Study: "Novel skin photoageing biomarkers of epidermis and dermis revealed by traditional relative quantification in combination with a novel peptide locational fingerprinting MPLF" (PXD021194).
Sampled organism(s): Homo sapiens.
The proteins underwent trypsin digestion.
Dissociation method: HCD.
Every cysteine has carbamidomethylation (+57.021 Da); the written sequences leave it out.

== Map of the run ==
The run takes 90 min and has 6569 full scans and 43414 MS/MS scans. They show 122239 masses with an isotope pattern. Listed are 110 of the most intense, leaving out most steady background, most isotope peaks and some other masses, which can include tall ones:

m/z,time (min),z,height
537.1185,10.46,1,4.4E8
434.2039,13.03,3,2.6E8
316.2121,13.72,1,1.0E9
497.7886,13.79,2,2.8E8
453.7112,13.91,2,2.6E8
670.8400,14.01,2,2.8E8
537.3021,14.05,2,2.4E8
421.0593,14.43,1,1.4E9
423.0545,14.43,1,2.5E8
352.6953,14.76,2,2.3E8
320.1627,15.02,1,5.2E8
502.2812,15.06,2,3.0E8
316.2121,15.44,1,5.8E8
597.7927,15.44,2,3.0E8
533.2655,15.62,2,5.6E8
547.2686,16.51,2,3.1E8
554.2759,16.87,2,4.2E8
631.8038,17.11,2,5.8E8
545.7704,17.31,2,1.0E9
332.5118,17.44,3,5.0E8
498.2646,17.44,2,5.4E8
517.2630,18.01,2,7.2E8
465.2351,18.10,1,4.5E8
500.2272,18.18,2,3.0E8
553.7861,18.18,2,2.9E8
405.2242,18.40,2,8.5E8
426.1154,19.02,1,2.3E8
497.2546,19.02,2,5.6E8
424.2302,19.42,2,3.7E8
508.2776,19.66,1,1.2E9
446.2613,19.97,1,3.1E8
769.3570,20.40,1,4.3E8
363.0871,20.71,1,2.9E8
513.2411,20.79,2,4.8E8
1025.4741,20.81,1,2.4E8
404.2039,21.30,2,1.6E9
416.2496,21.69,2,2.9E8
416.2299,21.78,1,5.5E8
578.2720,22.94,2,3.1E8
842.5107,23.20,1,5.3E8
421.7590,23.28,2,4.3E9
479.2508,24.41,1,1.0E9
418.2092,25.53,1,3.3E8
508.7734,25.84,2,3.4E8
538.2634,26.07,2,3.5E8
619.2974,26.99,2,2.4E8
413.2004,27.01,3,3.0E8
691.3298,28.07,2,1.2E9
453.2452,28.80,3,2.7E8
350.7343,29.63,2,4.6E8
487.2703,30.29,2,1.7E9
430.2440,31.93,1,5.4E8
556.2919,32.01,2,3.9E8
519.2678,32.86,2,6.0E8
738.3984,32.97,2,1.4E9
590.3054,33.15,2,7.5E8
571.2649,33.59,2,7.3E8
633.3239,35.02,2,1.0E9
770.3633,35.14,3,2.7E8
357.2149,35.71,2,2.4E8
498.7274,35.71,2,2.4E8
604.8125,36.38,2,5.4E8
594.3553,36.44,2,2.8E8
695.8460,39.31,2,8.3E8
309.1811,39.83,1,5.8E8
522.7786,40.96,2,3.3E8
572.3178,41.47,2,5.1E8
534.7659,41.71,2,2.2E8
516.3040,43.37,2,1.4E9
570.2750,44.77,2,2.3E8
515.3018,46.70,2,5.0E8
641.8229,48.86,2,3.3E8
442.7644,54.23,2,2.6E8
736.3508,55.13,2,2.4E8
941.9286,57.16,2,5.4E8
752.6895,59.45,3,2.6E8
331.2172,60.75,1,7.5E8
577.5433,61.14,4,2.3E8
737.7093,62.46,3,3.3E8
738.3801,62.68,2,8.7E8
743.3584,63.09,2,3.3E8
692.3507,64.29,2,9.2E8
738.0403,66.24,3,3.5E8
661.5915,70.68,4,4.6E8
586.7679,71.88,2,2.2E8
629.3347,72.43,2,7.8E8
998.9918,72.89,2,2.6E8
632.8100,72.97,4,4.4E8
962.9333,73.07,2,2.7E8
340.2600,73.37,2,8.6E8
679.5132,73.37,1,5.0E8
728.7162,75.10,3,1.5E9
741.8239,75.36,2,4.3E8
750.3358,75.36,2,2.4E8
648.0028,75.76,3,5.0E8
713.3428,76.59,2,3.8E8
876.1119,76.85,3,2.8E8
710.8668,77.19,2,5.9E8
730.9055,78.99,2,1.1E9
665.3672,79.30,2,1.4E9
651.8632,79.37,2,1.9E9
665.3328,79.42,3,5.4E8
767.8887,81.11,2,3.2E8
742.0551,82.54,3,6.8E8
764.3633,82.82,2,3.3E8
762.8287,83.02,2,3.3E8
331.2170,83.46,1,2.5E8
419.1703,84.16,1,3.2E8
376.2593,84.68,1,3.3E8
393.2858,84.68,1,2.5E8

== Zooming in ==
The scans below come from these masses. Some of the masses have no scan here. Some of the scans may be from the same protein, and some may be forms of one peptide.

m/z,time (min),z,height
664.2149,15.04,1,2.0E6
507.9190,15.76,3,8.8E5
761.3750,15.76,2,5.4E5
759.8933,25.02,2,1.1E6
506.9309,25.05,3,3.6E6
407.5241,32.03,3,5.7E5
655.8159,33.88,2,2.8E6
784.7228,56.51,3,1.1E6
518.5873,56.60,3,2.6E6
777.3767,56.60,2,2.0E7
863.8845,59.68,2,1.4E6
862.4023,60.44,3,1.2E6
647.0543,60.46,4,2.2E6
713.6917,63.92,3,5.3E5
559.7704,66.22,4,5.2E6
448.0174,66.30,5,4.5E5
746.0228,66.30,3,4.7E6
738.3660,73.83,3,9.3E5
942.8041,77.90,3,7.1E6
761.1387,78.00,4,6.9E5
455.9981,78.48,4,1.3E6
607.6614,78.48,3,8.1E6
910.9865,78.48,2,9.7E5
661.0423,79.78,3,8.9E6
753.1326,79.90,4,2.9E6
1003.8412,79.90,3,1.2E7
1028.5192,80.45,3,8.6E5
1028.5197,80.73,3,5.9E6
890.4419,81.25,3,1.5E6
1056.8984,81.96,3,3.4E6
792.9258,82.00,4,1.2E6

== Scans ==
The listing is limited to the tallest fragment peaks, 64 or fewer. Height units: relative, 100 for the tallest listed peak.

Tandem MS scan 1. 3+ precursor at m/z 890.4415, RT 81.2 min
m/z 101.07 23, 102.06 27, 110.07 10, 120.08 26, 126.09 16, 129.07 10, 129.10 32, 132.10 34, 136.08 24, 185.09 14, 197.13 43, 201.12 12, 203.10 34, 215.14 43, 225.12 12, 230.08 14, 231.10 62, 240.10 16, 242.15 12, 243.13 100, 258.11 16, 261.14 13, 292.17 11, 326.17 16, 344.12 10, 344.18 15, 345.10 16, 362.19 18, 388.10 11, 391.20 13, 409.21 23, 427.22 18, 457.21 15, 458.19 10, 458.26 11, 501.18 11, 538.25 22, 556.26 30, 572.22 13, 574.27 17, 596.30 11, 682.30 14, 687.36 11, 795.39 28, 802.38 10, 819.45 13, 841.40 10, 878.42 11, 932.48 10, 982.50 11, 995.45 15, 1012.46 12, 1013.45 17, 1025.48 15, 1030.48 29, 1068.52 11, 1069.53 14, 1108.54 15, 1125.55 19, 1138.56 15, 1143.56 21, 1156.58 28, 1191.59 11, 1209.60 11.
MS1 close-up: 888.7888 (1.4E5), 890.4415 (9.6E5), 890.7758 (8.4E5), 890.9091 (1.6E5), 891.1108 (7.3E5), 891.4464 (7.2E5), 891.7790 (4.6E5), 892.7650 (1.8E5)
Ranking:
#1 ELTTEIDNNIEQISSYKSEITEL | 99%
Fragment annotation: 101.07 is imm(Q), 102.06 is a1, 132.10 is y1, 136.08 is imm(Y), 185.09 is int TT-H2O, 201.12 is int IS, 203.10 is int TT, 215.14 is a2, 225.12 is b2-H2O, 230.08 is int DN, 231.10 is int TE, 240.10 is int EQ-H2O, 242.15 is int QI, 243.13 is b2, 258.11 is int EQ, 261.14 is y2, 292.17 is int YK, 326.17 is b3-H2O, 344.12 is int DNN, 344.18 is b3, 362.19 is y3, 427.22 is b4-H2O, 457.21 is int IDNN, 458.26 is int KSEI, 556.26 is b5-H2O, 574.27 is b5, 687.36 is b6, 802.38 is b7, 819.45 is y7, 982.50 is y8, 1012.46 is b9-H2O, 1013.45 is b9-NH3, 1030.48 is b9, 1069.53 is y9, 1125.55 is b10-H2O, 1138.56 is y10-H2O, 1143.56 is b10, 1156.58 is y10

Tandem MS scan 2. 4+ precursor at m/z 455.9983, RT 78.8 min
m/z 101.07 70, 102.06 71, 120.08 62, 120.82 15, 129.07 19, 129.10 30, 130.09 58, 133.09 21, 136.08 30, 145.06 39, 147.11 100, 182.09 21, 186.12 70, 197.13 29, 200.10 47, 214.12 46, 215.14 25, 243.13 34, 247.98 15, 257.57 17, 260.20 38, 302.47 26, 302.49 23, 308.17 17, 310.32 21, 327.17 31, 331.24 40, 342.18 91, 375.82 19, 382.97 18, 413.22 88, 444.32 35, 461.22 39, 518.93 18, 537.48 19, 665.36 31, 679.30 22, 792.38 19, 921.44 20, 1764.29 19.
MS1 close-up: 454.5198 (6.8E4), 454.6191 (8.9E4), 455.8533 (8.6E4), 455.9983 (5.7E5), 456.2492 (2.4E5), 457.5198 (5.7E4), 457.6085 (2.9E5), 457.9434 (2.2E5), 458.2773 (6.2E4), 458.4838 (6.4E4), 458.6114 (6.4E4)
Ranking:
#1 NVQALEIELQSQLALK plus an aluminium ion in place of three protons (+23.958 Da), site not determined | 90%
Fragment annotation: 101.07 is imm(Q), 102.06 is imm(E), 129.10 is y1-H2O, 130.09 is y1-NH3, 147.11 is y1, 186.12 is a2, 200.10 is int QA, 214.12 is b2, 215.14 is int IE-CO, 243.13 is int IE, 260.20 is y2, 331.24 is y3, 342.18 is b3, 413.22 is b4, 444.32 is y4, 679.30 is b6, 792.38 is b7, 921.44 is b8

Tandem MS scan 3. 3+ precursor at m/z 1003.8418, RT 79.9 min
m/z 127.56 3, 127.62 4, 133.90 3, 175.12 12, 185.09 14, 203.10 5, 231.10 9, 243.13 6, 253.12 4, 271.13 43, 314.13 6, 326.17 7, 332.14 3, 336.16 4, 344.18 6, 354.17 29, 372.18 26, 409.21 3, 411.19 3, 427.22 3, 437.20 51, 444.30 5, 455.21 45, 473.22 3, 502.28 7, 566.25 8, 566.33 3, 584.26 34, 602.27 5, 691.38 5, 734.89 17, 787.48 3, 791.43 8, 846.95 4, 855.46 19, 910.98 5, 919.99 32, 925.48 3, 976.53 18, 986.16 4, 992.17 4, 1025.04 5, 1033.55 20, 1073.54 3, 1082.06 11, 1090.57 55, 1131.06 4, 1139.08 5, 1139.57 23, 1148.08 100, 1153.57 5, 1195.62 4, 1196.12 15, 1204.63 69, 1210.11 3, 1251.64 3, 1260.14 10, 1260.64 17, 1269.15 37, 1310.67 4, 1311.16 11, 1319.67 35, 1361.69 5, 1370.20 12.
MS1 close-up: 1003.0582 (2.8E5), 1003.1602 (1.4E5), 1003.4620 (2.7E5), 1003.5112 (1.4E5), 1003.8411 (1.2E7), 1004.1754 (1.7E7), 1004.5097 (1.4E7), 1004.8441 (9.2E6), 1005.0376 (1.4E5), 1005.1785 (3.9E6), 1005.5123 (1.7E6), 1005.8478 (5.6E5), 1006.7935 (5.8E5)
Ranking:
#1 [+27.9949]-ELTTEIDNNIEQISSYKSEITELRR | 90%
Fragment annotation: 175.12 is y1, 185.09 is int TT-H2O, 203.10 is int TT, 231.10 is int TE, 243.13 is a2, 253.12 is b2-H2O, 271.13 is b2, 314.13 is int TTE-H2O, 332.14 is int TTE, 344.18 is a3, 354.17 is b3-H2O, 372.18 is b3, 444.30 is y3, 455.21 is b4-H2O, 473.22 is b4, 502.28 is y8++, 566.33 is y9++, 584.26 is b5-H2O, 602.27 is b5, 691.38 is y11++, 734.89 is y12++, 787.48 is y6, 791.43 is y13++, 846.95 is y14-NH3++, 855.46 is y14++, 910.98 is y15-H2O++, 919.99 is y15++, 976.53 is y16++, 1025.04 is y17-NH3++, 1033.55 is y17++, 1082.06 is y18-NH3++, 1090.57 is y18++, 1139.08 is y19-H2O++, 1139.57 is y19-NH3++, 1148.08 is y19++, 1195.62 is y20-H2O++, 1196.12 is y20-NH3++, 1204.63 is y20++, 1260.14 is y21-H2O++, 1260.64 is y21-NH3++, 1269.15 is y21++, 1310.67 is y22-H2O++, 1311.16 is y22-NH3++, 1319.67 is y22++, 1361.69 is y23-NH3++, 1370.20 is y23++

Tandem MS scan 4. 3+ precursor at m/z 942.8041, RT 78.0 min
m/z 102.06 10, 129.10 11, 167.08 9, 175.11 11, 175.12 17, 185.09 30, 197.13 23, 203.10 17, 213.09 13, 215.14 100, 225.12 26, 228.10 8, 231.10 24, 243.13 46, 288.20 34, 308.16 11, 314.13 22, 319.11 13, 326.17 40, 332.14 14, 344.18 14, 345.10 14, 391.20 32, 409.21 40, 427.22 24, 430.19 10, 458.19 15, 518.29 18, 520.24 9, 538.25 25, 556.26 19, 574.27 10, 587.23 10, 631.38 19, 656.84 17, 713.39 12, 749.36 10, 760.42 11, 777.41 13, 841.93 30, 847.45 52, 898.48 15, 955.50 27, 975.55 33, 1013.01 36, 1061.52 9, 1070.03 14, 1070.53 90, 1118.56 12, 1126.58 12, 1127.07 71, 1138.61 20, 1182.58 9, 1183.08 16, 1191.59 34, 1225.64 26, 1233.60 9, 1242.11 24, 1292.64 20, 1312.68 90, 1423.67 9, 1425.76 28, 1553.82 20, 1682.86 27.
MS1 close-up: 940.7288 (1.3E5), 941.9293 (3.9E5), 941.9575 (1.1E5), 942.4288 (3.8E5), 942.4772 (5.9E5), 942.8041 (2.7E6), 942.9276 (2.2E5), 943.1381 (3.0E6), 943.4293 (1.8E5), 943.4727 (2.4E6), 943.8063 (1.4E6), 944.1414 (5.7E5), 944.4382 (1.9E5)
Relative to scan 1, the neutral mass is about 157.09 Da heavier. The peaks in common include scan 1's b2, b3 and b5.
Ranking:
#1 ELTTEIDN[+0.9840]NIEQISSYKSEITELR | 90%
#2 ELTTEIDNN[+0.9840]IEQISSYKSEITELR | 5%
Positional isomers that this scan does not fully resolve.
Fragment annotation for the first candidate: 102.06 is a1, 175.11 is int TT-CO, 175.12 is y1, 185.09 is int TT-H2O, 203.10 is int TT, 213.09 is int TE-H2O, 215.14 is a2, 225.12 is b2-H2O, 231.10 is int TE, 243.13 is b2, 288.20 is y2, 314.13 is int TTE-H2O, 326.17 is b3-H2O, 332.14 is int TTE, 344.18 is b3, 345.10 is int DN[+0.9840]N, 427.22 is b4-H2O, 458.19 is int IDN[+0.9840]N, 518.29 is y4, 556.26 is b5-H2O, 574.27 is b5, 631.38 is y5, 656.84 is y11++, 713.39 is y12++, 760.42 is y6, 777.41 is y13++, 841.93 is y14++, 847.45 is y7, 898.48 is y15++, 955.50 is y16++, 975.55 is y8, 1013.01 is y17++, 1061.52 is y18-H2O++, 1070.53 is y18++, 1118.56 is y19-NH3++, 1127.07 is y19++, 1138.61 is y9, 1182.58 is y20-H2O++, 1183.08 is y20-NH3++, 1191.59 is y20++, 1225.64 is y10, 1233.60 is y21-NH3++, 1242.11 is y21++, 1292.64 is y22++, 1312.68 is y11, 1425.76 is y12, 1553.82 is y13, 1682.86 is y14

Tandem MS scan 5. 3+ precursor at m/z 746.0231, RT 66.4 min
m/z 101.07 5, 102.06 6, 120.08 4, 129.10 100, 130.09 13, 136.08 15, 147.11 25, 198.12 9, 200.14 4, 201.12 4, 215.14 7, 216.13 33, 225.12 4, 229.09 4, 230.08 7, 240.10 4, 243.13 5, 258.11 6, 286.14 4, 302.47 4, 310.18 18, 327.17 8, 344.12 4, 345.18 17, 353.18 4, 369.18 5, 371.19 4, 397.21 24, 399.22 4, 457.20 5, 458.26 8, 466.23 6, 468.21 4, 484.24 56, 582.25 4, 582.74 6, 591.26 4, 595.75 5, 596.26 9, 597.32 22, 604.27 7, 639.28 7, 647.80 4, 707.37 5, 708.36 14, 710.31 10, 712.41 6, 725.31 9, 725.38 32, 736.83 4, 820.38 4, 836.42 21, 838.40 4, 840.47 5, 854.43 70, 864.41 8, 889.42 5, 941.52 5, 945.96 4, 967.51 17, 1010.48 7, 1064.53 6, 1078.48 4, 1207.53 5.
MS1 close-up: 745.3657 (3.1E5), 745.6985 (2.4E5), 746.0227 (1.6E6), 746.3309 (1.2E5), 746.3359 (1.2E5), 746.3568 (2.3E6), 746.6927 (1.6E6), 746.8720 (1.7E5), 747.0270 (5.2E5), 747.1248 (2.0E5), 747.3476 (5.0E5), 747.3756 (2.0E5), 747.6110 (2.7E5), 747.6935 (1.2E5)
Ranking:
#1 SKELTTEIDNNIEQISSYK plus an aluminium ion in place of three protons (+23.958 Da), site not determined | 90%
Fragment annotation: 101.07 is imm(Q), 102.06 is imm(E), 129.10 is y1-H2O, 130.09 is y1-NH3, 136.08 is imm(Y), 147.11 is y1, 198.12 is b2-H2O, 201.12 is int IS, 215.14 is int LT, 216.13 is b2, 225.12 is int EL-H2O, 229.09 is int NN, 230.08 is int DN, 240.10 is int EQ-H2O, 243.13 is int EL, 258.11 is int EQ, 310.18 is y2, 327.17 is b3-H2O, 344.12 is int DNN, 345.18 is b3, 353.18 is int IEQ-H2O, 371.19 is int IEQ, 397.21 is y3, 457.20 is int IDNN, 458.26 is b4, 466.23 is y4-H2O, 484.24 is y4, 597.32 is y5, 707.37 is y6-H2O, 708.36 is y6-NH3, 725.38 is y6, 836.42 is y7-H2O, 854.43 is y7, 967.51 is y8, 1064.53 is y9-NH3

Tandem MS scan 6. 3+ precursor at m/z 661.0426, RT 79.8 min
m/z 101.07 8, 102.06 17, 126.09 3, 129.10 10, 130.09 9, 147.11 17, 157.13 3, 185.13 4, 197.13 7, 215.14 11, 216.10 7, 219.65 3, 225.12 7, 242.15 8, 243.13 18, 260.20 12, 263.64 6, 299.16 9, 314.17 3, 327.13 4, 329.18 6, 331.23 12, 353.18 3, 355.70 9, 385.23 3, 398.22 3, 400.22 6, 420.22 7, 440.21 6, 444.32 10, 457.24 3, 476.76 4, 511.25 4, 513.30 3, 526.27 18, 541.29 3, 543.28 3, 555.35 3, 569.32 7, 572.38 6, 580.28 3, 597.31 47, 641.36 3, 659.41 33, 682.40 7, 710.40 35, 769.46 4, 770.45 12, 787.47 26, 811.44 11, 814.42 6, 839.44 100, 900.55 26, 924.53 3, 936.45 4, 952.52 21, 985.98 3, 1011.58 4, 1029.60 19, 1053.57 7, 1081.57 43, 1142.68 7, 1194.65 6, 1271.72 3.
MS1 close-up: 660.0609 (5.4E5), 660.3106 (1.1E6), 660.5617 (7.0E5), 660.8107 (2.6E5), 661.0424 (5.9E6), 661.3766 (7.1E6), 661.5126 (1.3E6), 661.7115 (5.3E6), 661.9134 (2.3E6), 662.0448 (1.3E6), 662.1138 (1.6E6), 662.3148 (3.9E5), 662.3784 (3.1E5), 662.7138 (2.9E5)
Compared with scan 2, this peptide measures about 160.14 Da heavier. Recurring here: scan 2's y1, y2, y3 and y4. Shifted by that mass: scan 2's b6 to 839.44 (b7 here), b7 to 952.52 (b8 here), b8 to 1081.57 (b9 here).
Ranking:
#1 [+27.9949]-RNVQALEIELQSQLALK | 80%
Fragment annotation: 101.07 is imm(Q), 102.06 is imm(E), 129.10 is y1-H2O, 130.09 is y1-NH3, 147.11 is y1, 157.13 is int AL-CO, 185.13 is int AL, 215.14 is int LE-CO, 216.10 is int QS, 225.12 is int LE-H2O, 242.15 is int LQ, 243.13 is int LE, 260.20 is y2, 263.64 is b4++, 299.16 is b5++, 314.17 is int ALE, 329.18 is int LQS, 331.23 is y3, 355.70 is b6++, 385.23 is y7-H2O++, 398.22 is b3, 400.22 is int SQLA, 420.22 is b7++, 444.32 is y4, 457.24 is int LQSQ, 476.76 is b8++, 526.27 is b4, 541.29 is b9++, 555.35 is y5-NH3, 569.32 is a5, 572.38 is y5, 580.28 is b5-NH3, 597.31 is b5, 659.41 is y6, 682.40 is a6, 710.40 is b6, 769.46 is y7-H2O, 770.45 is y7-NH3, 787.47 is y7, 811.44 is a7, 839.44 is b7, 900.55 is y8, 924.53 is a8, 952.52 is b8, 1011.58 is y9-H2O, 1029.60 is y9, 1053.57 is a9, 1081.57 is b9, 1142.68 is y10, 1194.65 is b10, 1271.72 is y11

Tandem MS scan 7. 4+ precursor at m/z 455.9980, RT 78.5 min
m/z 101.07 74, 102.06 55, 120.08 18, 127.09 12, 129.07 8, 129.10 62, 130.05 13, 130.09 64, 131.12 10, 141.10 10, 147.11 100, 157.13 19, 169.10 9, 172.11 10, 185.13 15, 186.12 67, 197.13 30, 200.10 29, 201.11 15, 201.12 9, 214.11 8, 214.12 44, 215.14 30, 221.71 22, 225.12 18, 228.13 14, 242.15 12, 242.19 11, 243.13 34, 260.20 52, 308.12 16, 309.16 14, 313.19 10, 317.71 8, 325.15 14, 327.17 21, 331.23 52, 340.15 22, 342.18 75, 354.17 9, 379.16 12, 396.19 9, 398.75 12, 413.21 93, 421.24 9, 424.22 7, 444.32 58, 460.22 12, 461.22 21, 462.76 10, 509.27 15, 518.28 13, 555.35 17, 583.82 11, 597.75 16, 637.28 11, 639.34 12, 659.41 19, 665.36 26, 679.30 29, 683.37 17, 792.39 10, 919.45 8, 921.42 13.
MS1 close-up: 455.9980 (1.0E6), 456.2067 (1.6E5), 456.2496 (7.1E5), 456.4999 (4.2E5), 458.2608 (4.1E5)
Same precursor as scan 2 and at about the same time. Recurring here: scan 2's b4, b6, b7, b8, y1, y2, y3 and y4.
Ranking:
#1 NVQALEIELQSQLALK plus an aluminium ion in place of three protons (+23.958 Da), site not determined | 90%
Fragment annotation: 101.07 is imm(Q), 102.06 is imm(E), 129.10 is y1-H2O, 130.09 is y1-NH3, 147.11 is y1, 157.13 is int AL-CO, 172.11 is int QA-CO, 185.13 is int AL, 186.12 is a2, 200.10 is int QA, 214.12 is b2, 215.14 is int IE-CO, 225.12 is int IE-H2O, 228.13 is int VQ, 242.15 is int LQ, 242.19 is y2-H2O, 243.13 is int IE, 260.20 is y2, 313.19 is int QAL, 325.15 is b3-NH3, 331.23 is y3, 342.18 is b3, 396.19 is b4-NH3, 413.21 is b4, 444.32 is y4, 509.27 is b5-NH3, 555.35 is y5-NH3, 639.34 is y11-H2O++, 659.41 is y6, 679.30 is b6, 792.39 is b7, 921.42 is b8

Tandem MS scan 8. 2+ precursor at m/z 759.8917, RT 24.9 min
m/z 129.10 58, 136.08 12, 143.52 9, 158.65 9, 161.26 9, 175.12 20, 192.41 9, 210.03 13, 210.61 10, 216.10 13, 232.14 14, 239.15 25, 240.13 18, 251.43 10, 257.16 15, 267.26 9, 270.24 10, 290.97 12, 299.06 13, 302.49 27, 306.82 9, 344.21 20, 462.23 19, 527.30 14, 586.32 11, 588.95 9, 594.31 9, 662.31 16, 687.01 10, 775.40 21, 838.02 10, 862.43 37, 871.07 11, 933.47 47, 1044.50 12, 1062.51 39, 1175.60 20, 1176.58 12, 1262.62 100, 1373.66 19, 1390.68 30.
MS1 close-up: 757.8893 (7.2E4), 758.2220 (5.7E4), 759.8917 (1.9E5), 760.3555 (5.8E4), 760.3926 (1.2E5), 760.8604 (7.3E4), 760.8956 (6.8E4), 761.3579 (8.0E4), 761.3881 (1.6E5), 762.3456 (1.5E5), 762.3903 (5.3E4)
Ranking:
#1 KQSLEASLAETEGR | 99%
Fragment annotation: 175.12 is y1, 216.10 is int QS, 232.14 is y2, 239.15 is b2-H2O, 240.13 is b2-NH3, 257.16 is b2, 462.23 is y4, 586.32 is b5, 662.31 is y6, 775.40 is y7, 862.43 is y8, 933.47 is y9, 1044.50 is y10-H2O, 1062.51 is y10, 1262.62 is y12, 1373.66 is y13-NH3, 1390.68 is y13

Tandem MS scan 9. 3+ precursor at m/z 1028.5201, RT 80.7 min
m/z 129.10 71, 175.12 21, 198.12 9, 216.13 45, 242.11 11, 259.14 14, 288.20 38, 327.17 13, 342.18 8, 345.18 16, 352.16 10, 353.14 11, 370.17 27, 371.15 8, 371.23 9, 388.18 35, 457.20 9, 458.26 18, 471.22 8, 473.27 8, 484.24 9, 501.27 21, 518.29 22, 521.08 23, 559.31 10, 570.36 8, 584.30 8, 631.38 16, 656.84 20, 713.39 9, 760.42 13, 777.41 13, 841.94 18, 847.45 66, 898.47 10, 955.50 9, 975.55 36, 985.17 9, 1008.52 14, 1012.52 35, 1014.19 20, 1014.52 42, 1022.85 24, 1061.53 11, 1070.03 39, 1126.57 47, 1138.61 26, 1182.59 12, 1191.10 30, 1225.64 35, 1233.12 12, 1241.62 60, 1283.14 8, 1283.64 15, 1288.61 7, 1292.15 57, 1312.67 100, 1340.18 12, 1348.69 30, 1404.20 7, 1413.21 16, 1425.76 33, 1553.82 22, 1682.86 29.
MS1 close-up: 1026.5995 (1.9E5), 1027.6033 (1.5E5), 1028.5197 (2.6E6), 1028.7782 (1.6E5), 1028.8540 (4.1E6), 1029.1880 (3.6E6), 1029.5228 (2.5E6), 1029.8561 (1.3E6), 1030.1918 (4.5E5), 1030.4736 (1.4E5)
Relative to scan 4, this peptide measures about 257.15 Da heavier. Recurring here: that scan's y12, y12++, y13, y13++, y14, y14++, y15++ and y16++.
Ranking:
#1 SK[+43.0058]ELTTEIDNNIEQISSYKSEITELR | 75%
#2 [+43.0058]-SKELTTEIDNNIEQISSYKSEITELR | 15%
Positional isomers that this scan does not fully resolve.
Fragment annotation for the first candidate: 175.12 is y1, 198.12 is int KS-H2O, 216.13 is int KS, 242.11 is b2-NH3, 259.14 is b2, 288.20 is y2, 327.17 is int KSE-H2O, 342.18 is int NNI, 345.18 is int KSE, 370.17 is b3-H2O, 371.15 is b3-NH3, 388.18 is b3, 457.20 is int IDNN, 458.26 is int KSEI, 471.22 is int NNIE, 473.27 is a4, 484.24 is b4-NH3, 501.27 is b4, 518.29 is y4, 584.30 is b5-H2O, 631.38 is y5, 656.84 is y11++, 713.39 is y12++, 760.42 is y6, 777.41 is y13++, 841.94 is y14++, 847.45 is y7, 898.47 is y15++, 955.50 is y16++, 975.55 is y8, 1012.52 is y17++, 1022.85 is p-NH3+++, 1061.53 is y18-NH3++, 1070.03 is y18++, 1126.57 is y19++, 1138.61 is y9, 1182.59 is y20-NH3++, 1191.10 is y20++, 1225.64 is y10, 1233.12 is y21-NH3++, 1241.62 is y21++, 1283.14 is y22-H2O++, 1283.64 is b22++, 1288.61 is b11, 1292.15 is y22++, 1312.67 is y11, 1340.18 is y23-NH3++, 1348.69 is y23++, 1404.20 is y24-H2O++, 1413.21 is y24++, 1425.76 is y12, 1553.82 is y13, 1682.86 is y14

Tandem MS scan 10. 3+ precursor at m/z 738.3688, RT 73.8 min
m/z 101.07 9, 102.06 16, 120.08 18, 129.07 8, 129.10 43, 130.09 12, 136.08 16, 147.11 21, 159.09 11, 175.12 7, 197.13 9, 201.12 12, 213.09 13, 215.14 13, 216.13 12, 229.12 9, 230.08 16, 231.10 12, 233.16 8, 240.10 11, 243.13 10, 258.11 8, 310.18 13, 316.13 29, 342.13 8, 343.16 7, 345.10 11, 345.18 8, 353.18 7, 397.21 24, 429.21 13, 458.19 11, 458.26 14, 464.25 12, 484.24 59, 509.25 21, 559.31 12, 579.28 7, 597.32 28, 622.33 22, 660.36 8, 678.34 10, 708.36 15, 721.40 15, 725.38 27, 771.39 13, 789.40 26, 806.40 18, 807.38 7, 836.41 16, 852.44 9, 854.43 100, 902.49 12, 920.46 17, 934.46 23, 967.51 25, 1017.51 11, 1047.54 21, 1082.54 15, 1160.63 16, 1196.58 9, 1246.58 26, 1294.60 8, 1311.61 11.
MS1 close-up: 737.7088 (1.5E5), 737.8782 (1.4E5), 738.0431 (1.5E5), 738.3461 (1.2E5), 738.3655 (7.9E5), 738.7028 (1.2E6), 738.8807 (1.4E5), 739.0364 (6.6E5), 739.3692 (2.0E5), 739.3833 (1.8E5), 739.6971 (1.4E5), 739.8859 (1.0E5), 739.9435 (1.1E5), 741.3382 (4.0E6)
Relative to scan 5, this peptide measures about 22.96 Da lighter. Recurring here: scan 5's y1, y2, y3, y4, y5, y6, y7 and y8.
Ranking:
#1 SKELTTEIDNN[+0.9840]IEQISSYK | 90%
#2 SKELTTEIDN[+0.9840]NIEQISSYK | 10%
Positional isomers that this scan does not fully resolve.
Fragment annotation for the first candidate: 101.07 is imm(Q), 102.06 is imm(E), 129.10 is y1-H2O, 130.09 is y1-NH3, 136.08 is imm(Y), 147.11 is y1, 197.13 is int LT-H2O, 201.12 is int IS, 213.09 is int TE-H2O, 215.14 is int LT, 216.13 is b2, 229.12 is int ID, 230.08 is int DN, 231.10 is int TE, 240.10 is int EQ-H2O, 243.13 is int EL, 258.11 is int EQ, 310.18 is y2, 343.16 is int IDN, 345.10 is int DNN[+0.9840], 345.18 is b3, 397.21 is y3, 458.19 is int IDNN[+0.9840], 458.26 is b4, 484.24 is y4, 559.31 is b5, 597.32 is y5, 660.36 is b6, 708.36 is y6-NH3, 725.38 is y6, 771.39 is b7-H2O, 789.40 is b7, 836.41 is y7-H2O, 854.43 is y7, 902.49 is b8, 967.51 is y8, 1017.51 is b9, 1082.54 is y9, 1196.58 is y10, 1246.58 is b11, 1311.61 is y11

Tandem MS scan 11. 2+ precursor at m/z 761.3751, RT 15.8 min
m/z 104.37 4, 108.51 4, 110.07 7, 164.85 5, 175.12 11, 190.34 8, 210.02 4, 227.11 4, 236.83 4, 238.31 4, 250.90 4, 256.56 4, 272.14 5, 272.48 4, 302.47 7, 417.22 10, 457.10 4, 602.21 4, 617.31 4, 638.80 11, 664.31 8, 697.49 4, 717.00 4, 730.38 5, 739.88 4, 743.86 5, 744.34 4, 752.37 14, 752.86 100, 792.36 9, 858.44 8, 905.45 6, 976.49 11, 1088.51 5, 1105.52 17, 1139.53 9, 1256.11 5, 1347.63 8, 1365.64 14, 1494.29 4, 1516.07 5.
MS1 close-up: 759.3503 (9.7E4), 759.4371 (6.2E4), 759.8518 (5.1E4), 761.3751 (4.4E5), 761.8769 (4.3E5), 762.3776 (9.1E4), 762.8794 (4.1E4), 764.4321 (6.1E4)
Ranking:
#1 RSQYEQLAEQNR | 99%
Fragment annotation: 175.12 is y1, 227.11 is b2-NH3, 272.14 is y2-NH3, 417.22 is y3, 617.31 is y5, 664.31 is b5, 730.38 is y6, 752.37 is p-H2O++, 752.86 is p-NH3++, 792.36 is b6, 858.44 is y7, 905.45 is b7, 976.49 is b8, 1088.51 is b9-NH3, 1105.52 is b9, 1347.63 is b11, 1365.64 is y11

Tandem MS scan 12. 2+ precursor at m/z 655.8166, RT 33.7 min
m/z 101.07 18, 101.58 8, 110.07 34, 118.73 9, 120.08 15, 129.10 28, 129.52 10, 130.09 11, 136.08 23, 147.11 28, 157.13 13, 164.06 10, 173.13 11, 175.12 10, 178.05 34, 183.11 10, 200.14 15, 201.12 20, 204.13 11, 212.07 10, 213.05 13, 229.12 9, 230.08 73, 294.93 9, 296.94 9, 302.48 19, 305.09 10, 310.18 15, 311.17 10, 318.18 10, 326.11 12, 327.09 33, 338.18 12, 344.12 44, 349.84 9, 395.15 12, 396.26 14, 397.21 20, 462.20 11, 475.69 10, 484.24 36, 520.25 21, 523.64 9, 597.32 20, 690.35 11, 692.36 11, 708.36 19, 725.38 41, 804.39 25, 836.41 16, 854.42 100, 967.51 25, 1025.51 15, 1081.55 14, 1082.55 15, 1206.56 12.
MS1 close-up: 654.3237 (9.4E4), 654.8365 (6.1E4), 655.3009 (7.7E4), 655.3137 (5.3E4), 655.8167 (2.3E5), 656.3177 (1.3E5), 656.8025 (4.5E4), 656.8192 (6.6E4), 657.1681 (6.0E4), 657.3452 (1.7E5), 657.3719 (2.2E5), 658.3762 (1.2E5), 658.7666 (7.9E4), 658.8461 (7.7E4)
Compared with scan 10, this peptide measures about 902.47 Da lighter. Shared peaks include scan 10's y1, y2, y3, y4, y5, y6, y7 and y8.
Ranking:
#1 DNNIEQISSYK | 99%
Fragment annotation: 101.07 is imm(Q), 129.10 is y1-H2O, 130.09 is y1-NH3, 136.08 is imm(Y), 147.11 is y1, 173.13 is int IS-CO, 183.11 is int IS-H2O, 201.12 is int IS, 212.07 is b2-H2O, 213.05 is b2-NH3, 230.08 is b2, 310.18 is y2, 326.11 is b3-H2O, 327.09 is b3-NH3, 344.12 is b3, 397.21 is y3, 484.24 is y4, 597.32 is y5, 725.38 is y6, 836.41 is y7-H2O, 854.42 is y7, 967.51 is y8, 1081.55 is y9, 1082.55 is y9 13C

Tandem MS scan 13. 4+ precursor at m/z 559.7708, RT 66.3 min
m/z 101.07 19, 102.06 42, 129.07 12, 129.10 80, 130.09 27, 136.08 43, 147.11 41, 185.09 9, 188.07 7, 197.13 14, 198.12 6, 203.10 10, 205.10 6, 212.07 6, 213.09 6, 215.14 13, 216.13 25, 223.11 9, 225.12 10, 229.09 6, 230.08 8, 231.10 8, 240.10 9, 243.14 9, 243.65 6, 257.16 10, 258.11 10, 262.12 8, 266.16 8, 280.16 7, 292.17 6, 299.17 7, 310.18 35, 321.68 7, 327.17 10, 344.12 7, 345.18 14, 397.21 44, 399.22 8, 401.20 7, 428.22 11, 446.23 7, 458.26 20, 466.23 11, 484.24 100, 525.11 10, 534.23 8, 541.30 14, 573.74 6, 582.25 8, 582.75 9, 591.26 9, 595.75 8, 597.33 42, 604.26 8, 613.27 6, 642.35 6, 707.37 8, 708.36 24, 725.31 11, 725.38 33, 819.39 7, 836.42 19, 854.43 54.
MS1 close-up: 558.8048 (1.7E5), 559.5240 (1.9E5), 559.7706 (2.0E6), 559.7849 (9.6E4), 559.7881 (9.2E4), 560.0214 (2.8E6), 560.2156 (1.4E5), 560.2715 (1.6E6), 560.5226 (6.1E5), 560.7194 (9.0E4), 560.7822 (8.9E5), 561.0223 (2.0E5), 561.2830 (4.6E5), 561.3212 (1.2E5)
Same neutral mass as scan 5, at another charge and at about the same time. A modification may sit on another residue here, which would move the fragments between the two sites. The peaks in common include that scan's b4, y1, y2, y3, y4, y5, y6 and y7.
Ranking:
#1 SKELTTEIDNNIEQISSYK and an aluminium ion in place of three protons (+23.958 Da), position not fixed by the fragments | 90%
Fragment annotation: 101.07 is imm(Q), 102.06 is imm(E), 129.10 is y1-H2O, 130.09 is y1-NH3, 136.08 is imm(Y), 147.11 is y1, 185.09 is int TT-H2O, 197.13 is int LT-H2O, 198.12 is b2-H2O, 203.10 is int TT, 213.09 is int TE-H2O, 215.14 is int LT, 216.13 is b2, 225.12 is int EL-H2O, 229.09 is int NN, 231.10 is int TE, 240.10 is int EQ-H2O, 243.14 is int EL, 258.11 is int EQ, 280.16 is b5++, 292.17 is y2-H2O, 310.18 is y2, 321.68 is b6-H2O++, 327.17 is b3-H2O, 345.18 is b3, 397.21 is y3, 458.26 is b4, 466.23 is y4-H2O, 484.24 is y4, 541.30 is b5-H2O, 597.33 is y5, 642.35 is b6-H2O, 707.37 is y6-H2O, 708.36 is y6-NH3, 725.38 is y6, 836.42 is y7-H2O, 854.43 is y7

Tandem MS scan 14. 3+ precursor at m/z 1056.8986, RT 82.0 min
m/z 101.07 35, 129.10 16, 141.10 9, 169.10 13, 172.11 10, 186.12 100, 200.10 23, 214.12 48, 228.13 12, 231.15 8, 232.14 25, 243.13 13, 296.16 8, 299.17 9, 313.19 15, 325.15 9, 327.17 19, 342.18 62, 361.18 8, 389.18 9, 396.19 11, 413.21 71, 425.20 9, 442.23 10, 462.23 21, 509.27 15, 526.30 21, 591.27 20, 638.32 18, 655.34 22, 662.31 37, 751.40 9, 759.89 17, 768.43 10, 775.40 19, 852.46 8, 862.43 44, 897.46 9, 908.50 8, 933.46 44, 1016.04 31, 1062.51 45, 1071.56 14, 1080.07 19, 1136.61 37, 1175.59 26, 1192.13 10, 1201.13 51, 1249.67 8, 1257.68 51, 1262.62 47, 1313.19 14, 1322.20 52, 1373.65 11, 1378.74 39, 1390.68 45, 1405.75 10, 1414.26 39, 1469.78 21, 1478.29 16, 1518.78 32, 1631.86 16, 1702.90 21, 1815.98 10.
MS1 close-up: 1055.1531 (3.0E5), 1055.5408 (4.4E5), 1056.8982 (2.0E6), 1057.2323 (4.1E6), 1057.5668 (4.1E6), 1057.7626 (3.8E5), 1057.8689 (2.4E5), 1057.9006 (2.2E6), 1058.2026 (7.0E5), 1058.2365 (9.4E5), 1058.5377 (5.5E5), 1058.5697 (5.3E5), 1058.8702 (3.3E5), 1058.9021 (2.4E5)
Relative to scan 8, the neutral mass is about 1649.91 Da heavier. The peaks in common include that scan's y4, y6, y7, y8, y9, y10, y12 and y13.
Ranking:
#1 NVQALEIELQSQLALKQSLEASLAETEGR | 99%
Fragment annotation: 101.07 is imm(Q), 172.11 is int QA-CO, 186.12 is a2, 200.10 is int QA, 214.12 is b2, 228.13 is int VQ, 232.14 is y2, 243.13 is int LE, 299.17 is int VQA, 313.19 is int QAL, 325.15 is b3-NH3, 342.18 is b3, 361.18 is y3, 396.19 is b4-NH3, 413.21 is b4, 442.23 is int QALE, 462.23 is y4, 509.27 is b5-NH3, 526.30 is b5, 591.27 is y5, 638.32 is b6-NH3, 655.34 is b6, 662.31 is y6, 751.40 is b7-NH3, 759.89 is y14++, 768.43 is b7, 775.40 is y7, 862.43 is y8, 897.46 is b8, 908.50 is y17++, 933.46 is y9, 1016.04 is y19++, 1062.51 is y10, 1071.56 is y20-NH3++, 1080.07 is y20++, 1136.61 is y21++, 1175.59 is y11, 1192.13 is y22-H2O++, 1201.13 is y22++, 1257.68 is y23++, 1262.62 is y12, 1313.19 is y24-H2O++, 1322.20 is y24++, 1373.65 is y13-NH3, 1378.74 is y25++, 1390.68 is y13, 1405.75 is y26-NH3++, 1414.26 is y26++, 1469.78 is y27-NH3++, 1478.29 is y27++, 1518.78 is y14, 1631.86 is y15, 1702.90 is y16, 1815.98 is y17

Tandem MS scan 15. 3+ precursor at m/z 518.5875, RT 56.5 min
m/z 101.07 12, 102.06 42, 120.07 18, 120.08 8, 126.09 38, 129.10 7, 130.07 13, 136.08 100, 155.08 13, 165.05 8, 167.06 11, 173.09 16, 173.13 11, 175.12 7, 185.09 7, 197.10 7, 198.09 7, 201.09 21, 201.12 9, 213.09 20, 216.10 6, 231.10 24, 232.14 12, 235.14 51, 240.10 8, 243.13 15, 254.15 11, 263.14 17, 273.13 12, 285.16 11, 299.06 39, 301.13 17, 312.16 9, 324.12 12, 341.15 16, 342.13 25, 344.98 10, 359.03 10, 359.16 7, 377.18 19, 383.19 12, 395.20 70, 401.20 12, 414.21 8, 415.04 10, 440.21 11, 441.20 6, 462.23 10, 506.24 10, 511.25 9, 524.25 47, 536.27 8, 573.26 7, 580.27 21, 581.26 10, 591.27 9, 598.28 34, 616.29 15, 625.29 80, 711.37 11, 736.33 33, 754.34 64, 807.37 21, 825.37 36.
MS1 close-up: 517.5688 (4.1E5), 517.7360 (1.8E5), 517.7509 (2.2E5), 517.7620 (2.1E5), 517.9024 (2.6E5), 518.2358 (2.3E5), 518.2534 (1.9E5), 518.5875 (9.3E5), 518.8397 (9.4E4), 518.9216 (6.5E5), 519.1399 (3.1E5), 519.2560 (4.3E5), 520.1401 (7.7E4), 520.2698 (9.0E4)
Ranking:
#1 QSLEASLAETEGRY | 99%
Fragment annotation: 101.07 is a1, 102.06 is imm(E), 136.08 is imm(Y), 173.09 is int EA-CO, 173.13 is int SL-CO, 198.09 is b2-H2O, 201.09 is int EA, 201.12 is int SL, 213.09 is int ET-H2O, 216.10 is b2, 231.10 is int ET, 243.13 is int LE, 312.16 is b3-NH3, 395.20 is y3, 401.20 is int SLEA, 440.21 is b4-H2O, 441.20 is b4-NH3, 506.24 is y4-H2O, 511.25 is b5-H2O, 524.25 is y4, 598.28 is b6-H2O, 616.29 is b6, 625.29 is y5, 711.37 is b7-H2O, 736.33 is y6-H2O, 754.34 is y6, 807.37 is y7-H2O, 825.37 is y7

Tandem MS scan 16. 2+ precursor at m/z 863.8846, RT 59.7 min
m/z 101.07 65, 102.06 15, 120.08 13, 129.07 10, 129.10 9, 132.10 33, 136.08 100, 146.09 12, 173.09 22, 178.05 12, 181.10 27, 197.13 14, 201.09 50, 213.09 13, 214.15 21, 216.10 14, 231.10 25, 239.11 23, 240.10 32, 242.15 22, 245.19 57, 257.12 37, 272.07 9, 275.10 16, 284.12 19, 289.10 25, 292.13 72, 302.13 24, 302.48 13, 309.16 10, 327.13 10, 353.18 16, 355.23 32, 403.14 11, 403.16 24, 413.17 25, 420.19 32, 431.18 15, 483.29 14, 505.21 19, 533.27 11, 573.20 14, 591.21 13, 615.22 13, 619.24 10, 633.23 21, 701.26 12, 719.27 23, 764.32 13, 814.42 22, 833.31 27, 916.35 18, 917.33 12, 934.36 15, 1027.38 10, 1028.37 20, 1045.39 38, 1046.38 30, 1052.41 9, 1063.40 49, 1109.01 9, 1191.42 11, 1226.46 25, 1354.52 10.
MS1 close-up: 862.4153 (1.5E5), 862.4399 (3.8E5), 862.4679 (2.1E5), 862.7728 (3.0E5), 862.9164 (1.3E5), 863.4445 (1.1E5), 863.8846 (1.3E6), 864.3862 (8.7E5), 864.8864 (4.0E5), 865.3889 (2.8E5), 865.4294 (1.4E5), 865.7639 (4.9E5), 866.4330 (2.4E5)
Ranking:
#1 AETECQNTEYQQLL | 99%
Fragment annotation: 101.07 is imm(Q), 102.06 is imm(E), 132.10 is y1, 136.08 is imm(Y), 173.09 is a2, 201.09 is b2, 213.09 is int ET-H2O, 214.15 is int QL-CO, 216.10 is int NT, 231.10 is int ET, 242.15 is int QL, 245.19 is y2, 257.12 is int QQ, 284.12 is b3-H2O, 289.10 is int CQ, 292.13 is int YQ, 302.13 is b3, 355.23 is y3-H2O, 413.17 is b4-H2O, 420.19 is int YQQ, 431.18 is b4, 483.29 is y4-H2O, 533.27 is int YQQL, 573.20 is b5-H2O, 591.21 is b5, 701.26 is b6-H2O, 719.27 is b6, 833.31 is b7, 916.35 is b8-H2O, 917.33 is b8-NH3, 934.36 is b8, 1045.39 is b9-H2O, 1046.38 is b9-NH3, 1063.40 is b9, 1226.46 is b10, 1354.52 is b11

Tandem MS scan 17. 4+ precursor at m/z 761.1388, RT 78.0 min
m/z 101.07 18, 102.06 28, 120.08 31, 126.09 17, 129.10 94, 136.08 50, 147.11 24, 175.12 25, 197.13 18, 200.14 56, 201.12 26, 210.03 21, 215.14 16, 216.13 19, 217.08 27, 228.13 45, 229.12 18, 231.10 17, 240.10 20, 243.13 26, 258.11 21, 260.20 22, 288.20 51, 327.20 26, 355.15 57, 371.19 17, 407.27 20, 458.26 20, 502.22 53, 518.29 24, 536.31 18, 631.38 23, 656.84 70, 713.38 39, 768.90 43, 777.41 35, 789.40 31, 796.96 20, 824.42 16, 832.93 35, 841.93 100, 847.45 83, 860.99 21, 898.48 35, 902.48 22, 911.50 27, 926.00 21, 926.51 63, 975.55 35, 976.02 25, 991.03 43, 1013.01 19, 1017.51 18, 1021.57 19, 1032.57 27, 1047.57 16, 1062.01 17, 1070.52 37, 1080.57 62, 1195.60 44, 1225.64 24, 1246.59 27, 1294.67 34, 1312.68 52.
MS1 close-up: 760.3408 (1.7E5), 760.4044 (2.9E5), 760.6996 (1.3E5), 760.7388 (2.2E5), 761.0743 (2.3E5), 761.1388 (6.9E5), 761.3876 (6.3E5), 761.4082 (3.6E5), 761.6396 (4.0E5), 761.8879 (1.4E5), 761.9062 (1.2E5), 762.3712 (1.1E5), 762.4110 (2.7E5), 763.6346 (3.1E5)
Relative to scan 4, the neutral mass is about 215.14 Da heavier. Recurring here: scan 4's y11, y11++, y12++, y13++, y14++, y15++, y17++ and y18++. Moved by the same mass: that scan's b2 to 458.26 (b4 here), b5 to 789.40 (b7 here).
Ranking:
#1 SKELTTEIDNN[+0.9840]IEQISSYKSEITELR | 60%
#2 SKELTTEIDN[+0.9840]NIEQISSYKSEITELR | 35%
Positional isomers that this scan does not fully resolve.
Fragment annotation for the first candidate: 101.07 is imm(Q), 102.06 is imm(E), 136.08 is imm(Y), 175.12 is y1, 197.13 is int LT-H2O, 201.12 is int IS, 215.14 is int LT, 216.13 is b2, 217.08 is int SE, 229.12 is int ID, 231.10 is int TE, 240.10 is int EQ-H2O, 243.13 is int EL, 258.11 is int EQ, 288.20 is y2, 371.19 is int IEQ, 458.26 is b4, 518.29 is y4, 631.38 is y5, 656.84 is y11++, 713.38 is y12++, 768.90 is y13-NH3++, 777.41 is y13++, 789.40 is b7, 832.93 is y14-H2O++, 841.93 is y14++, 847.45 is y7, 898.48 is y15++, 902.48 is b8, 975.55 is y8, 1013.01 is y17++, 1017.51 is b9, 1062.01 is y18-NH3++, 1070.52 is y18++, 1225.64 is y10, 1246.59 is b11, 1294.67 is y11-H2O, 1312.68 is y11

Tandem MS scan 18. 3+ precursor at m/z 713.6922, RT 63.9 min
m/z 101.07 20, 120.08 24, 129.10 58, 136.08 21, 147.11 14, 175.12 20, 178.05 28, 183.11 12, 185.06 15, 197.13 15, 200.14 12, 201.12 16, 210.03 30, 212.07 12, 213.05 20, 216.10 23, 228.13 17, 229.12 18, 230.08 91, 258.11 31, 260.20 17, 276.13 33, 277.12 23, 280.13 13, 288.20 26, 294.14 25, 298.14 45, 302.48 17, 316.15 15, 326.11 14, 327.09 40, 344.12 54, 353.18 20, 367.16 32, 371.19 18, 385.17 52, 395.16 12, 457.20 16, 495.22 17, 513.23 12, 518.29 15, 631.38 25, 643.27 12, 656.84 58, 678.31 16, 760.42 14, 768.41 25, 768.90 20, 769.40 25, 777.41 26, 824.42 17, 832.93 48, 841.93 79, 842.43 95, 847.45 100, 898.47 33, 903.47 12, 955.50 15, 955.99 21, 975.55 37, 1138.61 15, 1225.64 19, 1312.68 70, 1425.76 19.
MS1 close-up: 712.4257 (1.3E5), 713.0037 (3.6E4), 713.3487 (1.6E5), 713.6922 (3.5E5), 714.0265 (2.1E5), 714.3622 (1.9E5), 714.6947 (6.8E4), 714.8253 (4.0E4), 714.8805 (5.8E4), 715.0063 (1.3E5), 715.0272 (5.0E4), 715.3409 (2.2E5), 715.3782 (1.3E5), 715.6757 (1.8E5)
Against scan 12, the neutral mass is about 828.44 Da heavier. Shared peaks include that scan's b2 and b3. Moved by the same mass: scan 12's y1 to 975.55 (y8 here), y2 to 1138.61 (y9 here), y3 to 1225.64 (y10 here), y4 to 1312.68 (y11 here), y5 to 1425.76 (y12 here).
Ranking:
#1 DNNIEQISSYKSEITELR | 99%
Fragment annotation: 101.07 is imm(Q), 136.08 is imm(Y), 175.12 is y1, 183.11 is int IS-H2O, 200.14 is int NI-CO, 201.12 is int IS, 212.07 is b2-H2O, 213.05 is b2-NH3, 228.13 is int NI, 230.08 is b2, 258.11 is int EQ, 288.20 is y2, 326.11 is b3-H2O, 327.09 is b3-NH3, 344.12 is b3, 353.18 is int IEQ-H2O, 371.19 is int IEQ, 457.20 is b4, 518.29 is y4, 631.38 is y5, 656.84 is y11++, 760.42 is y6, 768.41 is y13-H2O++, 768.90 is y13-NH3++, 769.40 is y13-NH3++ 13C, 777.41 is y13++, 832.93 is y14-H2O++, 841.93 is y14++, 842.43 is y14++ 13C, 847.45 is y7, 898.47 is y15++, 955.50 is y16++, 955.99 is y16++ 13C, 975.55 is y8, 1138.61 is y9, 1225.64 is y10, 1312.68 is y11, 1425.76 is y12

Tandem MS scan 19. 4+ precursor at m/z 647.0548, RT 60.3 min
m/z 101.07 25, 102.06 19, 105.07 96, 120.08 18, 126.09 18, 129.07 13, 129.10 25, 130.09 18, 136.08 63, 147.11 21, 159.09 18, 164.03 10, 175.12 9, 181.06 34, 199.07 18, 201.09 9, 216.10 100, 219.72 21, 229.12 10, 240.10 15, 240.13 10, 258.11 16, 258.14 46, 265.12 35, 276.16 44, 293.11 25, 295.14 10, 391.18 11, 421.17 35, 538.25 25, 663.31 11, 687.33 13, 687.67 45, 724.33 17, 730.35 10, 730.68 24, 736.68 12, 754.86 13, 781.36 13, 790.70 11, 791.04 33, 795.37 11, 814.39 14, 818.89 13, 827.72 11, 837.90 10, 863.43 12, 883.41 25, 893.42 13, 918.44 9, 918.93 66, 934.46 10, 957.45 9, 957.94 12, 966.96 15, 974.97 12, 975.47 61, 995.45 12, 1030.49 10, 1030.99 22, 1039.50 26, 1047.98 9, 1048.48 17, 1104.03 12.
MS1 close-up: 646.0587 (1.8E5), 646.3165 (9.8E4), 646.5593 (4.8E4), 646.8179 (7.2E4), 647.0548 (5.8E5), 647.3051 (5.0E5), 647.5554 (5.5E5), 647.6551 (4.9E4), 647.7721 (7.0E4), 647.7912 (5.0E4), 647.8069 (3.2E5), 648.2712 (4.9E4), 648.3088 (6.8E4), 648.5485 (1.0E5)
Ranking:
#1 SQYEQLAEQNRKDAEAWFN[+0.9840]EK | 99%
Fragment annotation: 101.07 is imm(Q), 102.06 is imm(E), 120.08 is imm(F), 129.10 is y1-H2O, 130.09 is y1-NH3, 136.08 is imm(Y), 147.11 is y1, 159.09 is imm(W), 199.07 is b2-NH3, 201.09 is int AE, 216.10 is b2, 240.10 is int EQ-H2O, 258.11 is int EQ, 258.14 is y2-H2O, 265.12 is int YE-CO, 276.16 is y2, 293.11 is int YE, 391.18 is y3, 421.17 is int QYE, 538.25 is y4, 724.33 is y5, 754.86 is y12++, 790.70 is y19+++, 795.37 is y6, 818.89 is y13++, 883.41 is y14++, 918.93 is y15++, 966.96 is y16-NH3++, 975.47 is y16++, 995.45 is y8, 1030.49 is y17-H2O++, 1030.99 is y17-NH3++, 1039.50 is y17++, 1104.03 is y18++

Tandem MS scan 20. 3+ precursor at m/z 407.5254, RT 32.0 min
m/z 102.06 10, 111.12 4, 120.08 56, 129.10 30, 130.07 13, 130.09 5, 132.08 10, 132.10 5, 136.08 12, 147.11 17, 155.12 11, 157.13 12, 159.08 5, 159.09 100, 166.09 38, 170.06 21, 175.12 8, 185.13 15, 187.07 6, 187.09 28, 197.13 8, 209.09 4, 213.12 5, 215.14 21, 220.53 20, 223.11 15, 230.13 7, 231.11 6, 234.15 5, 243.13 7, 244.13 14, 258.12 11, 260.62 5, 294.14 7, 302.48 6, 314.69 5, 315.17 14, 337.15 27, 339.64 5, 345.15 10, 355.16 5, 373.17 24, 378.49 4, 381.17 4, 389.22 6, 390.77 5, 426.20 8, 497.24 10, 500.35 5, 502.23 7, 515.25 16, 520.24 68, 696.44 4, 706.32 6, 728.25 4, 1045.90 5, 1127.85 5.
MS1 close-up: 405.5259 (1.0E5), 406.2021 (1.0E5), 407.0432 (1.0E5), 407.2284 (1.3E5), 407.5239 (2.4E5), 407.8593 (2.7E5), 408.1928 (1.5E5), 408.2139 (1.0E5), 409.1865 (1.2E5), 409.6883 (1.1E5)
Ranking:
#1 KDAEAWFN[-17.0265]EK | 75%
Fragment annotation: 102.06 is imm(E), 120.08 is imm(F), 129.10 is y1-H2O, 130.09 is y1-NH3, 147.11 is y1, 159.08 is int DA-CO, 159.09 is imm(W), 187.07 is int DA, 187.09 is y3++, 244.13 is b2, 258.12 is b5++, 260.62 is y4++, 315.17 is b3, 345.15 is y5-NH3++, 355.16 is y3-H2O, 373.17 is y3, 426.20 is b4-H2O, 497.24 is b5-H2O, 502.23 is y4-H2O, 515.25 is b5, 520.24 is y4, 706.32 is y5

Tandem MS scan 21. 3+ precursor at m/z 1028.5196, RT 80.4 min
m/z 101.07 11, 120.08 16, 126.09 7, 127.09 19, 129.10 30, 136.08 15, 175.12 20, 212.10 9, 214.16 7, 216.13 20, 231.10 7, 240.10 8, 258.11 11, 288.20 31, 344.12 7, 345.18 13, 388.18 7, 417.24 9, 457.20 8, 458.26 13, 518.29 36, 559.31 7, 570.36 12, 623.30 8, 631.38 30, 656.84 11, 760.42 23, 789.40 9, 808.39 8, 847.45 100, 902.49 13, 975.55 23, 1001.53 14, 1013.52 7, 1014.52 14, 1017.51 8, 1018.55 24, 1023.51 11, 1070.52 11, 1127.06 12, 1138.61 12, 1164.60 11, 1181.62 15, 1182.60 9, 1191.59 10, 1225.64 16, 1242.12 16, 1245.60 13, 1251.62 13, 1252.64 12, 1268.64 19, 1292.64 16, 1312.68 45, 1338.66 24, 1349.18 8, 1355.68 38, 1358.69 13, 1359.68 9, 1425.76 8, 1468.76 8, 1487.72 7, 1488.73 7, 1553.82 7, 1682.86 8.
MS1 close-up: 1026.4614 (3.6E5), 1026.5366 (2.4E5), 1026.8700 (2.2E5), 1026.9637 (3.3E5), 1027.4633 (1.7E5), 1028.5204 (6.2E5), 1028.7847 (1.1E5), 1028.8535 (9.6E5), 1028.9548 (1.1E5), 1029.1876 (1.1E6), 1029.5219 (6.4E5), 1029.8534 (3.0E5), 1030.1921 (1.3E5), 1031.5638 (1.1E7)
Relative to scan 18, the neutral mass is about 944.48 Da heavier. Recurring here: that scan's y1, y2, y4, y5, y6 and y7.
Ranking:
#1 SKELTTEIDNNIEQISSYK[+43.0058]SEITELR | 90%
Fragment annotation: 101.07 is imm(Q), 136.08 is imm(Y), 175.12 is y1, 216.13 is b2, 231.10 is int TE, 240.10 is int EQ-H2O, 258.11 is int EQ, 288.20 is y2, 344.12 is int DNN, 345.18 is b3, 388.18 is int K[+43.0058]SE, 417.24 is y3, 457.20 is int IDNN, 458.26 is b4, 518.29 is y4, 559.31 is b5, 623.30 is b11++, 631.38 is y5, 760.42 is y6, 789.40 is b7, 808.39 is b14++, 847.45 is y7, 1001.53 is y8-NH3, 1017.51 is b9, 1018.55 is y8, 1164.60 is y9-NH3, 1181.62 is y9, 1245.60 is b11, 1251.62 is y10-NH3, 1268.64 is y10, 1338.66 is y11-NH3, 1355.68 is y11, 1358.69 is b12, 1468.76 is y12, 1487.72 is b13, 1488.73 is b13 13C

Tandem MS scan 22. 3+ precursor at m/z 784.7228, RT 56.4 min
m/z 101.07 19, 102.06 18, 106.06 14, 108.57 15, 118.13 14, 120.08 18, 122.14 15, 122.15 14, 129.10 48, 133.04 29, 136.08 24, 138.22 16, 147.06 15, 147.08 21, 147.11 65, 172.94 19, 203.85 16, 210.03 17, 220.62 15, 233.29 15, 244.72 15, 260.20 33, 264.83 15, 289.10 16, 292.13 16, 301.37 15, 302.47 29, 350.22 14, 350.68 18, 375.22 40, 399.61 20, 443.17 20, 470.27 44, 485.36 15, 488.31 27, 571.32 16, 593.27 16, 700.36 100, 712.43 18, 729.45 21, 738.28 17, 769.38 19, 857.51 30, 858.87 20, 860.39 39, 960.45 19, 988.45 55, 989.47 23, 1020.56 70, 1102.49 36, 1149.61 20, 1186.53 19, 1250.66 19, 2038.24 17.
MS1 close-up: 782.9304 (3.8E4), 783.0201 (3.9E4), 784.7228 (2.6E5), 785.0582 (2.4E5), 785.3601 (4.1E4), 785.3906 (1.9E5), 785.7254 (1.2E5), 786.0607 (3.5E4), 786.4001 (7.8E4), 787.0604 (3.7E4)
Ranking:
#1 IRAETECQNTEYQQLLDIK | 99%
Fragment annotation: 101.07 is imm(Q), 102.06 is imm(E), 129.10 is y1-H2O, 133.04 is imm(C(cam)), 136.08 is imm(Y), 147.11 is y1, 260.20 is y2, 289.10 is int CQ, 292.13 is int YQ, 350.68 is b6++, 375.22 is y3, 470.27 is b4, 488.31 is y4, 571.32 is b5, 593.27 is b10-H2O++, 700.36 is b6, 729.45 is y6, 857.51 is y7, 860.39 is b7, 988.45 is b8, 989.47 is b16++, 1020.56 is y8, 1102.49 is b9, 1149.61 is y9, 1250.66 is y10

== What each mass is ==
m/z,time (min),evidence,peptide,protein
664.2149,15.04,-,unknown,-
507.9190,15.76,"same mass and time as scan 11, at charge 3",RSQYEQLAEQNR,KRT10 (or a close relative)
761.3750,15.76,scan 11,RSQYEQLAEQNR,KRT10 (or a close relative)
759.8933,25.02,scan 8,KQSLEASLAETEGR,KRT10 (or a close relative)
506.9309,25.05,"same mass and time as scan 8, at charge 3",KQSLEASLAETEGR,KRT10 (or a close relative)
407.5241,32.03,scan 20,KDAEAWFN[-17.0265]EK (uncertain),"KRT10 (or a close relative), if the peptide is right"
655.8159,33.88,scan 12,DNNIEQISSYK,KRT10 (or a close relative)
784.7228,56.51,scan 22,IRAETECQNTEYQQLLDIK,KRT10 (or a close relative)
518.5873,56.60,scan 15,QSLEASLAETEGRY,KRT10 (or a close relative)
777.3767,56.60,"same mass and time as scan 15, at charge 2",QSLEASLAETEGRY,KRT10 (or a close relative)
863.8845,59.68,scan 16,AETECQNTEYQQLL,KRT10 (or a close relative)
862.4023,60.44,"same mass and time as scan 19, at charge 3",SQYEQLAEQNRKDAEAWFN[+0.9840]EK,KRT10 (or a close relative)
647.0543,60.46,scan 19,SQYEQLAEQNRKDAEAWFN[+0.9840]EK,KRT10 (or a close relative)
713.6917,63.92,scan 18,DNNIEQISSYKSEITELR,KRT10 (or a close relative)
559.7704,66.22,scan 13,SKELTTEIDNNIEQISSYK + an aluminium ion in place of three protons (+23.958 Da) (site open),KRT10 (or a close relative)
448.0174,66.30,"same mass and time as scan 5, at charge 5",SKELTTEIDNNIEQISSYK with an aluminium ion in place of three protons (+23.958 Da) (unlocalised),KRT10 (or a close relative)
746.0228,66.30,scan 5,"SKELTTEIDNNIEQISSYK, carrying an aluminium ion in place of three protons (+23.958 Da) at an undetermined site",KRT10 (or a close relative)
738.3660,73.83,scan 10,SKELTTEIDNN[+0.9840]IEQISSYK (site uncertain),KRT10 (or a close relative)
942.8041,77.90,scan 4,ELTTEIDN[+0.9840]NIEQISSYKSEITELR (site uncertain),KRT10 (or a close relative)
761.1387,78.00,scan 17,SKELTTEIDNN[+0.9840]IEQISSYKSEITELR (site uncertain),KRT10 (or a close relative)
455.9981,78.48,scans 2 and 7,"NVQALEIELQSQLALK and an aluminium ion in place of three protons (+23.958 Da), position not fixed by the fragments",KRT10 (or a close relative)
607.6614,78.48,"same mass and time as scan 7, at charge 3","NVQALEIELQSQLALK and an aluminium ion in place of three protons (+23.958 Da), position not fixed by the fragments",KRT10 (or a close relative)
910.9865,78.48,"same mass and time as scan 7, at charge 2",NVQALEIELQSQLALK with an aluminium ion in place of three protons (+23.958 Da); the site is not settled,KRT10 (or a close relative)
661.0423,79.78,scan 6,[+27.9949]-RNVQALEIELQSQLALK (uncertain),"KRT10 (or a close relative), if the peptide is right"
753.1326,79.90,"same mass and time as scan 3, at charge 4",[+27.9949]-ELTTEIDNNIEQISSYKSEITELRR,KRT10 (or a close relative)
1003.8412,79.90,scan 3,[+27.9949]-ELTTEIDNNIEQISSYKSEITELRR,KRT10 (or a close relative)
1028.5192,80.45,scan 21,SKELTTEIDNNIEQISSYK[+43.0058]SEITELR,KRT10 (or a close relative)
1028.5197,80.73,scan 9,SK[+43.0058]ELTTEIDNNIEQISSYKSEITELR (site uncertain),KRT10 (or a close relative)
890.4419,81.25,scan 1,ELTTEIDNNIEQISSYKSEITEL,KRT10 (or a close relative)
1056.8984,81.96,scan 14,NVQALEIELQSQLALKQSLEASLAETEGR,KRT10 (or a close relative)
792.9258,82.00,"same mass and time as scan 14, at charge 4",NVQALEIELQSQLALKQSLEASLAETEGR,KRT10 (or a close relative)

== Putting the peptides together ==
- Scans 1, 2, 3, 4, 5, 7, 8, 9, 10, 11, 12, 13, 14, 15, 16, 17, 18, 19, 21 and 22: 15 peptides of Keratin, type I cytoskeletal 10 (KRT10, P13645). These scans cover residues 322-400 and 421-439 of its 584 residues. Scans 6 and 20 may belong here too.